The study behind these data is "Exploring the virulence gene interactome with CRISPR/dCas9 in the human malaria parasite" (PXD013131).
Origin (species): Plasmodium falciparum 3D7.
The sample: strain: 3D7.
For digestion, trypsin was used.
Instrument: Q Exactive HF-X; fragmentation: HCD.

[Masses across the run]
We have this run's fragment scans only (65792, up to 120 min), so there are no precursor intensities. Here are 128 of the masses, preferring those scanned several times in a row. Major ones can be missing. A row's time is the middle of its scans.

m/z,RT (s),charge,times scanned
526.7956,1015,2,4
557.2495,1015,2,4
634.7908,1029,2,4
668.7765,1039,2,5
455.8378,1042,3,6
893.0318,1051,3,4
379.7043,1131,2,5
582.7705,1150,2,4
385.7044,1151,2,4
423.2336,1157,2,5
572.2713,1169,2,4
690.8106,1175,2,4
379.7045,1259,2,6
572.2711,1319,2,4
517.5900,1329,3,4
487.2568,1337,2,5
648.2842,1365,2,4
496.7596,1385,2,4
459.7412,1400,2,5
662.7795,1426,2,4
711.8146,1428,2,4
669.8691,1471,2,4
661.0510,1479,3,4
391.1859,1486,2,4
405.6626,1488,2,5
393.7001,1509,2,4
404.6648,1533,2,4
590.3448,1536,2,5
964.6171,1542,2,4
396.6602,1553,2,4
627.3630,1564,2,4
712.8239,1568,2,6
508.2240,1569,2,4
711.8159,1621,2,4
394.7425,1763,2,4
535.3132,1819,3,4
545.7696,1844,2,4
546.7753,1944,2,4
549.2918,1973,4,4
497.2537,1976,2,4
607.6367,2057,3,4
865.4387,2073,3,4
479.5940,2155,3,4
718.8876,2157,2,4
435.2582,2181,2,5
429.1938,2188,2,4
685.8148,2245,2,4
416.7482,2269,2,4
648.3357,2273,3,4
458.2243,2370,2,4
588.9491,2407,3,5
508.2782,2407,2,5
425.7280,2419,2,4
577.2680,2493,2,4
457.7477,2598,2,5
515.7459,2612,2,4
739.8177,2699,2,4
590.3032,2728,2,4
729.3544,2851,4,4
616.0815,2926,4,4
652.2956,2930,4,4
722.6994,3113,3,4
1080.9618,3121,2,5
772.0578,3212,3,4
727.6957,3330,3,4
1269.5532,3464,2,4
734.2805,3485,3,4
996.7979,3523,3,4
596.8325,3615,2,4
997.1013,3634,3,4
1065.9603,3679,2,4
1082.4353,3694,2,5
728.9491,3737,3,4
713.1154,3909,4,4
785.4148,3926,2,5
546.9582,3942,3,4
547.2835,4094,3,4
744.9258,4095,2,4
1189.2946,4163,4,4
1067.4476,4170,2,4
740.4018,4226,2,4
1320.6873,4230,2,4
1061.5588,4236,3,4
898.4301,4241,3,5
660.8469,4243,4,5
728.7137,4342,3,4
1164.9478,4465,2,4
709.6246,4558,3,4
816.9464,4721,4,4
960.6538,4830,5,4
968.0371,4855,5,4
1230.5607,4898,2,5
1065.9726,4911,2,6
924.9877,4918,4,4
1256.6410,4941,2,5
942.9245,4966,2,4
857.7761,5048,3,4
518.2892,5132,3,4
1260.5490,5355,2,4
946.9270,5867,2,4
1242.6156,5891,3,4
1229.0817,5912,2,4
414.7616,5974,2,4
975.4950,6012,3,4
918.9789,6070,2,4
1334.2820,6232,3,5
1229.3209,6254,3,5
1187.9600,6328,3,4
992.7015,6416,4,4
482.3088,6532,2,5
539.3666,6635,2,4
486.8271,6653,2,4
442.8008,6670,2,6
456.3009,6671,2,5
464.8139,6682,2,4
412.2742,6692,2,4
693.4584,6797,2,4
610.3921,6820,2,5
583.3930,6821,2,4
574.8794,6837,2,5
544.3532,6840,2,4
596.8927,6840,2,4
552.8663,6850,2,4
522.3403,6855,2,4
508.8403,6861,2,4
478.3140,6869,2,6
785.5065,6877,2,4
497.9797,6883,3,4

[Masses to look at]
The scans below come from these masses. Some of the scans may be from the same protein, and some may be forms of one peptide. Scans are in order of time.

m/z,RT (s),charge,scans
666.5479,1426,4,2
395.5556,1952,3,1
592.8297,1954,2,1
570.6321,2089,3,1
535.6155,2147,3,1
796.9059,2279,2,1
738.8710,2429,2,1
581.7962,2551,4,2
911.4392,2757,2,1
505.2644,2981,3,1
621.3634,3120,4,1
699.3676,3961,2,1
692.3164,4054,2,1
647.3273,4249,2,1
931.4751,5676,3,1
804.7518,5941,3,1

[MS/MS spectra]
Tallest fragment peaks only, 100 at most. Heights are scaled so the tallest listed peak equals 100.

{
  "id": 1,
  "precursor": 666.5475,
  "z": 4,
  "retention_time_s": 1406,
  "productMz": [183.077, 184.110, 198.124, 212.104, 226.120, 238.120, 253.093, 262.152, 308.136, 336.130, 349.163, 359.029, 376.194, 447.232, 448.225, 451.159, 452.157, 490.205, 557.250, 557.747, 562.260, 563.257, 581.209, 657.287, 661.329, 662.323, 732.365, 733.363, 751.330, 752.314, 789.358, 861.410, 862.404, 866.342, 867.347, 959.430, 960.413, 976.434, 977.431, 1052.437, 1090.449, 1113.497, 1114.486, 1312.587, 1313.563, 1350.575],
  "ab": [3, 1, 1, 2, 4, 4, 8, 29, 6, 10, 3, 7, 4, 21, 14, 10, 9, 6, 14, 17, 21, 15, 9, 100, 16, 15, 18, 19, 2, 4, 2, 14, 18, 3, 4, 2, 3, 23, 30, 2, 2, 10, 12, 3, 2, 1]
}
Candidate: no reliable match

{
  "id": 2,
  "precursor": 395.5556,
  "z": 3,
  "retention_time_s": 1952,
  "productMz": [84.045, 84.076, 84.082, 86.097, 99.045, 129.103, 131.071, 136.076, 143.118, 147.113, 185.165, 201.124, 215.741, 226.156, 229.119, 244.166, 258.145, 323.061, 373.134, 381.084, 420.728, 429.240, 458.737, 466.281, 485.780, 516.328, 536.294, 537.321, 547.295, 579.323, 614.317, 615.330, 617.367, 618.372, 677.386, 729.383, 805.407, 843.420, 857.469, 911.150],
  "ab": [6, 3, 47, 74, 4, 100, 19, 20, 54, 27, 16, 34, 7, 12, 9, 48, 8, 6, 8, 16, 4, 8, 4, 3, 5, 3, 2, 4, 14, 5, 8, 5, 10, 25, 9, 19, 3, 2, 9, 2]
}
Candidate: VDIKNEELPK
Confidence: high
Competing matches: -
Protein: ATP-dependent protease ATPase subunit ClpY (PF3D7_0907400, Q8I377)
Ions assigned: 129.10 (y(1)-H2O); 86.10 (imm L/I); 244.17 (y(2)); 84.08 (imm K-NH3); 147.11 (y(1)); 729.38 (y(6)); 226.16 (y(2)-H2O); 857.47 (y(7)); 429.24 (y(7) 2+); 373.13 (internal-NEE); 84.05 (imm E-H2O); 485.78 (y(8) 2+); 615.33 (y(5)); 420.73 (y(7)-NH3 2+)

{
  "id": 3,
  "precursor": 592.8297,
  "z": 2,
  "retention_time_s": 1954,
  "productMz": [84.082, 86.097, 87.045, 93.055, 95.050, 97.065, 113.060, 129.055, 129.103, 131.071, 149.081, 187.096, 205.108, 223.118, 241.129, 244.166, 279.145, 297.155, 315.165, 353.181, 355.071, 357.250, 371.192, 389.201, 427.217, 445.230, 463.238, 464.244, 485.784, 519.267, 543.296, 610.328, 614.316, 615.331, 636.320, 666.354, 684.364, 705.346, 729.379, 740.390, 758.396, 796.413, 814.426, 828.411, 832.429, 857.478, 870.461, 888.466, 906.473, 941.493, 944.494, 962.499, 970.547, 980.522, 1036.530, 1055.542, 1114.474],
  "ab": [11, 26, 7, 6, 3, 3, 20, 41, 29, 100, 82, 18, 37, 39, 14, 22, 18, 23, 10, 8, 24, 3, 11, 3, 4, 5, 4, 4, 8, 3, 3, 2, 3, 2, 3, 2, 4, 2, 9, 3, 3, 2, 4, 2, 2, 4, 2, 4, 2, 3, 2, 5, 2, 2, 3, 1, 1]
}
The same neutral mass as scan 2, in a different charge state and at about the same time. Shared peaks include that scan's y(2), y(5), y(6), y(7) and y(8) 2+.
Candidate: VDIKNEELPK
Confidence: fairly high
Competing matches: -
Protein: ATP-dependent protease ATPase subunit ClpY (PF3D7_0907400, Q8I377)
Ions assigned: 129.10 (y(1)-H2O); 86.10 (imm L/I); 244.17 (y(2)); 84.08 (imm K-NH3); 729.38 (y(6)); 485.78 (y(8) 2+); 857.48 (y(7)); 543.30 (y(9) 2+); 357.25 (y(3)); 941.49 (b(8)); 615.33 (y(5)); 828.41 (b(7))

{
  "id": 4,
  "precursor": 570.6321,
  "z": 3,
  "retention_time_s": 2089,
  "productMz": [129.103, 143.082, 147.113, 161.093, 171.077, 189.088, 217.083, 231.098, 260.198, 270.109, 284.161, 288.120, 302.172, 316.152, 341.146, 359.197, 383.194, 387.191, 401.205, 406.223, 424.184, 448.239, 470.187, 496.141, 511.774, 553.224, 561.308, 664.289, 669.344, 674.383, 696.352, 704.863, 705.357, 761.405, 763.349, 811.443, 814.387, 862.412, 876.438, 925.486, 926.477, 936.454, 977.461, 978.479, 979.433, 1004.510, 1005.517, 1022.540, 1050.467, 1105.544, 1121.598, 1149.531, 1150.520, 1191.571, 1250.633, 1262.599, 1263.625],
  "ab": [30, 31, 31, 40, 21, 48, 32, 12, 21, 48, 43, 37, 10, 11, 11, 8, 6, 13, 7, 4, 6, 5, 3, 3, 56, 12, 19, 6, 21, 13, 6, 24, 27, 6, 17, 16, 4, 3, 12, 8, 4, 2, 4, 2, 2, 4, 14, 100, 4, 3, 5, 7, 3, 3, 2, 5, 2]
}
Candidate: STIASEVPNHNSNVLK
Confidence: high
Competing matches: -
Protein: ATP-dependent protease ATPase subunit ClpY (PF3D7_0907400, Q8I377)
Ions assigned: 1022.54 (y(9)); 511.77 (y(9) 2+); 270.11 (internal-ASE-H2O); 189.09 (b(2)); 284.16 (b(3)-H2O); 161.09 (a(2)); 288.12 (internal-ASE); 217.08 (internal-SE); 147.11 (y(1)); 129.10 (y(1)-H2O); 704.86 (y(13) 2+); 260.20 (y(2)); 171.08 (b(2)-H2O); 669.34 (y(12) 2+); 561.31 (y(10) 2+); 811.44 (y(7)); 1005.52 (y(9)-NH3); 674.38 (y(6)); 316.15 (internal-SEV); 302.17 (b(3)); 925.49 (y(8)); 401.21 (internal-IASE); 761.41 (y(14) 2+); 696.35 (y(13)-NH3 2+); 1121.60 (y(10)); 406.22 (y(7) 2+)

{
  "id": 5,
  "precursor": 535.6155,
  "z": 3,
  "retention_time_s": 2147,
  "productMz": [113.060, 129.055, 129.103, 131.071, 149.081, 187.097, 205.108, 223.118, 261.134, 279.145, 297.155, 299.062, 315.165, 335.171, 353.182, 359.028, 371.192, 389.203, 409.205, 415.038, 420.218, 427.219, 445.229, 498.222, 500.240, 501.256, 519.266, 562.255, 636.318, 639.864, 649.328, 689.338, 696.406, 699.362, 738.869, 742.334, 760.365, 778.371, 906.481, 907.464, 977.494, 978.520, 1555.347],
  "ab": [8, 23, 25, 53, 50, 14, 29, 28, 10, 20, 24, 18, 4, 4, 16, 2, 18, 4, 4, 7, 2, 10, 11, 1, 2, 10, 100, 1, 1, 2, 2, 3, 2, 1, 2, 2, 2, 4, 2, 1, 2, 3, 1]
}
Candidate: KVGDDIAKETQSWK
Confidence: fairly high
Competing matches: -
Protein: 60S ribosomal protein L12, putative (PF3D7_0517000, Q8I3T8)
Ions assigned: 129.10 (y(1)-H2O); 445.23 (y(7)-NH3 2+); 778.37 (y(6)); 689.34 (y(12) 2+); 649.33 (y(5)); 738.87 (y(13) 2+); 977.49 (y(8)); 760.37 (y(6)-H2O); 906.48 (y(7)); 420.22 (y(3)); 699.36 (b(7)); 498.22 (b(5)-NH3)

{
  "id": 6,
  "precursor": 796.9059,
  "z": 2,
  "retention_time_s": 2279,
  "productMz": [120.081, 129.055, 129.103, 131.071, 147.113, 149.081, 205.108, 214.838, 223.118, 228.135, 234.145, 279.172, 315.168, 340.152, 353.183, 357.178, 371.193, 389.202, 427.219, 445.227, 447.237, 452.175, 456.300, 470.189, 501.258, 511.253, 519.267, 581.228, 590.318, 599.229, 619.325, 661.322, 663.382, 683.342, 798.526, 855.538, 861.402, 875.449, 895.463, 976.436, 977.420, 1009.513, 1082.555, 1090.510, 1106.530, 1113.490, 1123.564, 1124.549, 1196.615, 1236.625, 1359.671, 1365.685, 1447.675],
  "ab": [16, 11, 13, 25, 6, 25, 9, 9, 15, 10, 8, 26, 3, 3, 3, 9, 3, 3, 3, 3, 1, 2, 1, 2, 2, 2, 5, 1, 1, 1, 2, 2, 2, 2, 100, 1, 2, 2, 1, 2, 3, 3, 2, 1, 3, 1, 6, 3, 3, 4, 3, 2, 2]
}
Candidate: LNELNNLRDNYSK
Confidence: high
Competing matches: -
Protein: Nuclear segregation protein (PF3D7_0617200, C6KT13)
Ions assigned: 129.10 (y(1)-H2O); 228.14 (b(2)); 357.18 (b(3)); 234.15 (y(2)); 147.11 (y(1)); 1123.56 (y(9)); 1236.63 (y(10)); 1009.51 (y(8)); 340.15 (b(3)-NH3); 1106.53 (y(9)-NH3); 1196.62 (b(10)); 1359.67 (b(11)); 511.25 (y(4)); 683.34 (y(11) 2+); 1082.56 (b(9)); 1365.69 (y(11)); 895.46 (y(7))

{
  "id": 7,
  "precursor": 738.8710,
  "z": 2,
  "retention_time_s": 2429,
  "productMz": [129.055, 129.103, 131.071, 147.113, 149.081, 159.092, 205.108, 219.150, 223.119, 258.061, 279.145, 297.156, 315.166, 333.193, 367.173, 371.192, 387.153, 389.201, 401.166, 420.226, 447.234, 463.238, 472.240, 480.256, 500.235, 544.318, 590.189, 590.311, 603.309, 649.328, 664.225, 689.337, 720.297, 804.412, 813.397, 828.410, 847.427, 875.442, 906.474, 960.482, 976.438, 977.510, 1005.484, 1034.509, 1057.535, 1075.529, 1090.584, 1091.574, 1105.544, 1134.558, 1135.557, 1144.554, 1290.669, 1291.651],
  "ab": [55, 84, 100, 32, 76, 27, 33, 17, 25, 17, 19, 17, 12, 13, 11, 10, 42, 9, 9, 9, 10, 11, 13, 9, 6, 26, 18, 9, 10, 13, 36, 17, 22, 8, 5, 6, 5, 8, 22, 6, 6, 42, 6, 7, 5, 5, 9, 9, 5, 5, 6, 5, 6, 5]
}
Against scan 5, this peptide measures about 128.10 Da lighter. Shared peaks include scan 5's y(3), y(5), y(7), y(8) and y(12) 2+.
Candidate: VGDDIAKETQSWK
Confidence: high
Competing matches: -
Protein: 60S ribosomal protein L12, putative (PF3D7_0517000, Q8I3T8)
Ions assigned: 129.10 (a(2)); 977.51 (y(8)); 387.15 (b(4)); 147.11 (y(1)); 159.09 (imm W); 906.47 (y(7)); 689.34 (y(12) 2+); 333.19 (y(2)); 472.24 (a(5)); 649.33 (y(5)); 603.31 (y(10) 2+); 420.23 (y(3)); 401.17 (internal-GDDI); 480.26 (y(8)-H2O 2+); 1090.58 (y(9)); 500.24 (b(5)); 828.41 (b(8)); 960.48 (y(8)-NH3); 1144.55 (b(11)); 1057.54 (b(10))

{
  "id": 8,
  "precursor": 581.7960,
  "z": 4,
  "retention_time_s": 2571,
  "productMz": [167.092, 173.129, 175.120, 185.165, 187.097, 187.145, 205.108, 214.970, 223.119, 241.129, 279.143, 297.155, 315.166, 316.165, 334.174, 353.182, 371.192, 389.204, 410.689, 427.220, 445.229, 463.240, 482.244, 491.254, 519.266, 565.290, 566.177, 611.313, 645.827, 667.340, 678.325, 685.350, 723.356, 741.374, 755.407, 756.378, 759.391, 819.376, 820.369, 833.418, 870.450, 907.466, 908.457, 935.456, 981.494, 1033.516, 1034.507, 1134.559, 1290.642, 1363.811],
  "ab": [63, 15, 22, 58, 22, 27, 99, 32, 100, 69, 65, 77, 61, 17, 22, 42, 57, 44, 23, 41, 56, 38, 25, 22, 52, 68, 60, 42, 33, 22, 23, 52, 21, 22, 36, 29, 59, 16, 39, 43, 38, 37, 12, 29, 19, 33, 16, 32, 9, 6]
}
Candidate: no reliable match

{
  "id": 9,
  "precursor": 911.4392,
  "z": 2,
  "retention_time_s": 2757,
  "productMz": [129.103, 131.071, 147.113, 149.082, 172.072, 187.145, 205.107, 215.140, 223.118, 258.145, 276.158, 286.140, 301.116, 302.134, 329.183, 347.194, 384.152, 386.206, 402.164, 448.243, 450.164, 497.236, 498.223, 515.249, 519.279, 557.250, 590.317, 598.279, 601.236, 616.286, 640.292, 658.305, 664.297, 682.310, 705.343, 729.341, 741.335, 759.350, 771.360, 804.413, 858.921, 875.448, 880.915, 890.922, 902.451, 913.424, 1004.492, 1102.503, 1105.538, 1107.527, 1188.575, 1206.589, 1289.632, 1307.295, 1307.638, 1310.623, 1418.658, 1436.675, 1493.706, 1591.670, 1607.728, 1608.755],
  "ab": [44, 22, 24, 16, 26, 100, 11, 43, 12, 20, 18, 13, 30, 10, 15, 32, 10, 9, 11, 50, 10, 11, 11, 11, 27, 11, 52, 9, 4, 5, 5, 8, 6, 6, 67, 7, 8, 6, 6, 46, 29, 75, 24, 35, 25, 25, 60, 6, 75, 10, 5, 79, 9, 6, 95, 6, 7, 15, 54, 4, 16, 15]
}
Candidate: TLNGETTTEAVDAATAEK
Confidence: medium
Competing matches: -
Ions assigned: 187.15 (a(2)); 1307.64 (y(13)); 1206.59 (y(12)); 875.45 (y(9)); 1105.54 (y(11)); 705.34 (y(7)); 1004.49 (y(10)); 1493.71 (y(15)); 590.32 (y(6)); 448.24 (y(4)); 804.41 (y(8)); 129.10 (y(1)-H2O); 215.14 (b(2)); 347.19 (y(3)); 301.12 (internal-NGE); 519.28 (y(5)); 172.07 (internal-NG); 147.11 (y(1)); 258.15 (y(2)-H2O); 276.16 (y(2)); 1607.73 (y(16)); 1436.68 (y(14)); 329.18 (b(3)); 286.14 (internal-AVD); 402.16 (internal-NGET); 515.25 (b(5)); 498.22 (b(5)-NH3); 497.24 (b(5)-H2O); 302.13 (internal-TEA); 1289.63 (y(13)-H2O); 386.21 (b(4)); 598.28 (b(6)-H2O); 1418.66 (y(14)-H2O); 1188.58 (y(12)-H2O)

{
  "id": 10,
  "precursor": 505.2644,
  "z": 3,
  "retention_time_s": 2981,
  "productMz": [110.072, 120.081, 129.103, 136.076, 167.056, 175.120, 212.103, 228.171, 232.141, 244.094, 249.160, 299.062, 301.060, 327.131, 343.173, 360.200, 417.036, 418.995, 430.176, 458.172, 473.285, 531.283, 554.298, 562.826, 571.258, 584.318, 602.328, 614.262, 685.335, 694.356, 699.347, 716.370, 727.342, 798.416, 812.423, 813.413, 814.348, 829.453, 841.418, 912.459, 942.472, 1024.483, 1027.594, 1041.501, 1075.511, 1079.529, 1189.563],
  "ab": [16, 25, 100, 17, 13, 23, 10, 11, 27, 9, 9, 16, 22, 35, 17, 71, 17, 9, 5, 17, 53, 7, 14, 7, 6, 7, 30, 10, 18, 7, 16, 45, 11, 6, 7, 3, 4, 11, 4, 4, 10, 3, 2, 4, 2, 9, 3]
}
Candidate: VKPNDMLNELQGR
Confidence: high
Competing matches: -
Protein: ATP-dependent protease ATPase subunit ClpY (PF3D7_0907400, Q8I377)
Ions assigned: 360.20 (y(3)); 473.29 (y(4)); 716.37 (y(6)); 327.13 (internal-PND); 602.33 (y(5)); 232.14 (y(2)); 175.12 (y(1)); 685.34 (b(6)); 343.17 (b(6) 2+); 458.17 (internal-PNDM); 699.35 (y(6)-NH3); 554.30 (b(5)); 228.17 (b(2)); 829.45 (y(7)); 212.10 (internal-PN); 244.09 (internal-NE); 584.32 (y(5)-H2O); 812.42 (y(7)-NH3); 798.42 (b(7)); 571.26 (internal-PNDML); 912.46 (b(8)); 1041.50 (b(9)); 1189.56 (y(10)); 1024.48 (b(9)-NH3); 1075.51 (y(9))

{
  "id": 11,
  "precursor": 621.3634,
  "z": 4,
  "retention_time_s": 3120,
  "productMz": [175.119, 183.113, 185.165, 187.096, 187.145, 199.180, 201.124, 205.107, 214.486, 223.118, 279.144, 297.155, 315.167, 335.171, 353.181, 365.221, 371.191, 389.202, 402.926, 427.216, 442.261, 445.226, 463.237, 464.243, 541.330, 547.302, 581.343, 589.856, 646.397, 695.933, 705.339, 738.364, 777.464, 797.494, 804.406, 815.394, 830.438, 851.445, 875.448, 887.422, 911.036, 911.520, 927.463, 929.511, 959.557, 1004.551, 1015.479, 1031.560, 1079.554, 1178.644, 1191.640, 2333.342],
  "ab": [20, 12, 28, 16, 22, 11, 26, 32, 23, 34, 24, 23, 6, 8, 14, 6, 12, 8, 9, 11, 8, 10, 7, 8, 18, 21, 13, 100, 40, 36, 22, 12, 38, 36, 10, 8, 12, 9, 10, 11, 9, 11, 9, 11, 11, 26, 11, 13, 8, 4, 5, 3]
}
Candidate: EVAKHPPAVYVLPPAREQLVLR
Confidence: fairly high
Competing matches: -
Ions assigned: 589.86 (y(10) 2+); 646.40 (y(11) 2+); 777.46 (y(13) 2+); 695.93 (y(12) 2+); 201.12 (a(2)); 547.30 (b(5)-H2O); 175.12 (y(1)); 541.33 (y(9) 2+); 353.18 (internal-EQL-H2O); 581.34 (y(10)-NH3 2+); 830.44 (b(8)); 371.19 (internal-EQL); 959.56 (y(17) 2+); 911.52 (b(9)-H2O); 929.51 (b(9)); 911.04 (y(16) 2+); 365.22 (internal-PPAV); 1191.64 (b(11))

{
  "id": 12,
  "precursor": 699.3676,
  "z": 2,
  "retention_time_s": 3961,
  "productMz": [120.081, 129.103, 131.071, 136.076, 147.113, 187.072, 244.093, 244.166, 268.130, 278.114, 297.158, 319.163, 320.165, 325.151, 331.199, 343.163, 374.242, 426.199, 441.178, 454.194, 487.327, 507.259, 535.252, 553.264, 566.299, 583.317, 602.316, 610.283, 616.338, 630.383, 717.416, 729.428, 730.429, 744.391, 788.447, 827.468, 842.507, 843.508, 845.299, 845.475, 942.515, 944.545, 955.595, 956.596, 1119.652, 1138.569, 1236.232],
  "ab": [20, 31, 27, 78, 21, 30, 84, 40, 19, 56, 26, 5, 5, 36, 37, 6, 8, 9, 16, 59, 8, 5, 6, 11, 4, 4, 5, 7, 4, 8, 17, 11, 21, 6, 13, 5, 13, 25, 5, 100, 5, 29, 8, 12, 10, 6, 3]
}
Candidate: (pyro)-QVGGEVGASSVLSPK
Confidence: high
Competing matches: -
Protein: 60S ribosomal protein L12, putative (PF3D7_0517000, Q8I3T8)
Ions assigned: 845.48 (y(9)); 244.09 (internal-GGE); 454.19 (b(5)); 244.17 (y(2)); 331.20 (y(3)); 325.15 (b(4)); 129.10 (y(1)-H2O); 187.07 (internal-GE); 944.55 (y(10)); 297.16 (a(4)); 147.11 (y(1)); 268.13 (b(3)); 717.42 (y(7)); 788.45 (y(8)); 553.26 (b(6)); 426.20 (a(5)); 630.38 (y(6)); 610.28 (b(7)); 535.25 (b(6)-H2O); 343.16 (internal-VGGE); 827.47 (y(9)-H2O)

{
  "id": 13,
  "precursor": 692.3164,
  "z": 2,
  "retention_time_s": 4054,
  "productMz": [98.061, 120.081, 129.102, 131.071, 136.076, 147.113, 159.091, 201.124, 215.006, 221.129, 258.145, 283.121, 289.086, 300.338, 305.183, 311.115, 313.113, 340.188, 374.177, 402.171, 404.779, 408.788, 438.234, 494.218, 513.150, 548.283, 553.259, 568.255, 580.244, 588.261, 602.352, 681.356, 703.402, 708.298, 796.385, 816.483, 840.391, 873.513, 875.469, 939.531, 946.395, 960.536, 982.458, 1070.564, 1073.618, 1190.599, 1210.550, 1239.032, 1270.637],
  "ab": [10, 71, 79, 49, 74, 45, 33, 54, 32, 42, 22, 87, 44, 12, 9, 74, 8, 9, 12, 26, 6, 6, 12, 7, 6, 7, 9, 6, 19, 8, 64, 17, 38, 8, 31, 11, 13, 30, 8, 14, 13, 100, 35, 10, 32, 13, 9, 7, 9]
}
Candidate: (ac)-MDLWDKDYQK
Confidence: high
Competing matches: -
Protein: SNARE protein, putative (PF3D7_0530100, Q8I3G6)
Ions assigned: 129.10 (y(1)-H2O); 136.08 (imm Y); 147.11 (y(1)); 289.09 (b(2)); 982.46 (y(7)); 159.09 (imm W); 796.39 (y(6)); 402.17 (b(3)); 258.15 (y(2)-NH3); 681.36 (y(5)); 946.40 (b(7)); 438.23 (y(3)); 374.18 (a(3)); 1210.55 (y(9)); 553.26 (y(4)); 548.28 (y(8) 2+)

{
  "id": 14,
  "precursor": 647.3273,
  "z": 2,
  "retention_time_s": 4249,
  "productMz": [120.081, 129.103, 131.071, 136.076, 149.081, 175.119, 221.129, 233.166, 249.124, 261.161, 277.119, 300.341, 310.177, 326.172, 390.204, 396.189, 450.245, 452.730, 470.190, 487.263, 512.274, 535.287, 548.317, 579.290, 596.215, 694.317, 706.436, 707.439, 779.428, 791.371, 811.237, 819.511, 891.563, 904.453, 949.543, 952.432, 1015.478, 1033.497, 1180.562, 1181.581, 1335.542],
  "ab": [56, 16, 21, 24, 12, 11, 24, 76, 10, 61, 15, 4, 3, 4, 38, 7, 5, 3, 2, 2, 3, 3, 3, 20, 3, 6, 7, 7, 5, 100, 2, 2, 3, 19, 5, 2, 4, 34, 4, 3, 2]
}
Candidate: LFELPDEQFR
Confidence: high
Competing matches: -
Protein: Histone H3-like centromeric protein CSE4 (PF3D7_1333700, Q8IDZ1)
Ions assigned: 791.37 (y(6)); 233.17 (a(2)); 261.16 (b(2)); 120.08 (imm F); 390.20 (b(3)); 1033.50 (y(8)); 579.29 (y(4)); 904.45 (y(7)); 277.12 (internal-FE); 175.12 (y(1)); 249.12 (internal-FE-CO); 396.19 (y(6) 2+); 694.32 (y(5)); 450.25 (y(3)); 1015.48 (y(8)-H2O); 1180.56 (y(9)); 326.17 (internal-LPD); 452.73 (y(7) 2+); 470.19 (internal-PDEQ)

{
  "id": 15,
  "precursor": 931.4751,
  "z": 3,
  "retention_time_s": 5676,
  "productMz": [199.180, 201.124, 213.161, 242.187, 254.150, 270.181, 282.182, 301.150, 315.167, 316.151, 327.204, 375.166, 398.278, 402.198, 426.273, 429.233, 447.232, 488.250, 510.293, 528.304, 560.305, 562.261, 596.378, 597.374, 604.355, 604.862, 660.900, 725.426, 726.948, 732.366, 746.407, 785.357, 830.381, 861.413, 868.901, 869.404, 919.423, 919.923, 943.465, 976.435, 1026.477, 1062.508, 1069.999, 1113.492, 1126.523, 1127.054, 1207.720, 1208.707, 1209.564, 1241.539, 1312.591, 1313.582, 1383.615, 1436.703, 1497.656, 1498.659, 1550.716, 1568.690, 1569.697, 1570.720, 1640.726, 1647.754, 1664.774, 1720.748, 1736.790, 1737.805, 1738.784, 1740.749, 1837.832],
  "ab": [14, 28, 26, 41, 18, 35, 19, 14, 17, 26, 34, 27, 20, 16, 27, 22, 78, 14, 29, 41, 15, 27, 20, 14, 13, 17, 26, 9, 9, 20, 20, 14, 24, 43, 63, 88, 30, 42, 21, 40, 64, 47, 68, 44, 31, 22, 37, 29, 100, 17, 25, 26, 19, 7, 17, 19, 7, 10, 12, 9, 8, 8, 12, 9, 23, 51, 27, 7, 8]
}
Candidate: VISIDIPNYINNNIFSNDSVENAVK
Confidence: fairly high
Competing matches: -
Protein: ATP-dependent protease ATPase subunit ClpY (PF3D7_0907400, Q8I377)
Ions assigned: 1209.56 (y(11)); 1062.51 (y(10)); 528.30 (b(5)); 510.29 (b(5)-H2O); 213.16 (b(2)); 746.41 (y(7)); 282.18 (b(3)-H2O); 560.31 (y(5)); 488.25 (y(9) 2+); 1664.77 (y(15)); 1647.75 (y(15)-NH3); 1436.70 (y(13))

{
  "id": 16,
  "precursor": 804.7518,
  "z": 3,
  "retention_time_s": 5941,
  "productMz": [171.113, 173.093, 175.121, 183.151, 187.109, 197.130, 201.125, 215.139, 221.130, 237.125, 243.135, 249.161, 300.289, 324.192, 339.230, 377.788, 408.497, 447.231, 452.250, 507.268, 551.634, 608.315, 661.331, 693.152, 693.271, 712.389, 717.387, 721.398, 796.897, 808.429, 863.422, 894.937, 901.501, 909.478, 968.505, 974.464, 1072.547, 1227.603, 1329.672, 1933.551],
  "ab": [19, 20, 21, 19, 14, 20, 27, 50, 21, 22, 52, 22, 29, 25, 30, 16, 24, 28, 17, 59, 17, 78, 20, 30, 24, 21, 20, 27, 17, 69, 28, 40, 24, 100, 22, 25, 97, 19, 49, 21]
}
Candidate: ELVAGEIGNTVGSIYTSLTGFQR
Confidence: high
Competing matches: -
Protein: Arginyl-tRNA--protein transferase (PF3D7_0212900, O96210)
Ions assigned: 909.48 (y(8)); 1072.55 (y(9)); 608.32 (y(5)); 808.43 (y(7)); 507.27 (y(4)); 243.14 (b(2)); 215.14 (a(2)); 1329.67 (y(12)); 201.13 (internal-TV); 721.40 (y(6)); 324.19 (b(3)-H2O); 712.39 (b(7)); 175.12 (y(1)); 1227.60 (b(13)); 171.11 (internal-VA); 452.25 (b(5)-H2O)

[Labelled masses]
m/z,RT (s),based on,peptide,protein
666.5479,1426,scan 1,unknown,-
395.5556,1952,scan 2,VDIKNEELPK,ATP-dependent protease ATPase subunit ClpY (Q8I377)
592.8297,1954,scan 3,VDIKNEELPK,ATP-dependent protease ATPase subunit ClpY (Q8I377)
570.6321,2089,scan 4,STIASEVPNHNSNVLK,ATP-dependent protease ATPase subunit ClpY (Q8I377)
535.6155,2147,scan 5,KVGDDIAKETQSWK,"60S ribosomal protein L12, putative (Q8I3T8)"
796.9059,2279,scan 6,LNELNNLRDNYSK,Nuclear segregation protein (C6KT13)
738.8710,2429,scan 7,VGDDIAKETQSWK,"60S ribosomal protein L12, putative (Q8I3T8)"
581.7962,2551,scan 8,unknown,-
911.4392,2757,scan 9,TLNGETTTEAVDAATAEK (uncertain),-
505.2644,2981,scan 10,VKPNDMLNELQGR,ATP-dependent protease ATPase subunit ClpY (Q8I377)
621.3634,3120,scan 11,EVAKHPPAVYVLPPAREQLVLR,-
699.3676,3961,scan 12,(pyro)-QVGGEVGASSVLSPK,"60S ribosomal protein L12, putative (Q8I3T8)"
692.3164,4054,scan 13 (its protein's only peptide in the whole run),(ac)-MDLWDKDYQK,"SNARE protein, putative (Q8I3G6) (rests on one peptide)"
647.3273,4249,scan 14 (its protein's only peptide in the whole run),LFELPDEQFR,Histone H3-like centromeric protein CSE4 (Q8IDZ1) (rests on one peptide)
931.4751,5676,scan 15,VISIDIPNYINNNIFSNDSVENAVK,ATP-dependent protease ATPase subunit ClpY (Q8I377)
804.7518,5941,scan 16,ELVAGEIGNTVGSIYTSLTGFQR,Arginyl-tRNA--protein transferase (O96210)

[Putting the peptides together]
- Scans 2, 3, 4, 10 and 15: 4 peptides of ATP-dependent protease ATPase subunit ClpY (PF3D7_0907400, Q8I377). These scans cover residues 414-439, 641-665 and 792-804 of its 922 residues.
- Scans 5, 7 and 12: 3 peptides of 60S ribosomal protein L12, putative (PF3D7_0517000, Q8I3T8). These scans cover residues 17-31 and 41-54 of its 165 residues.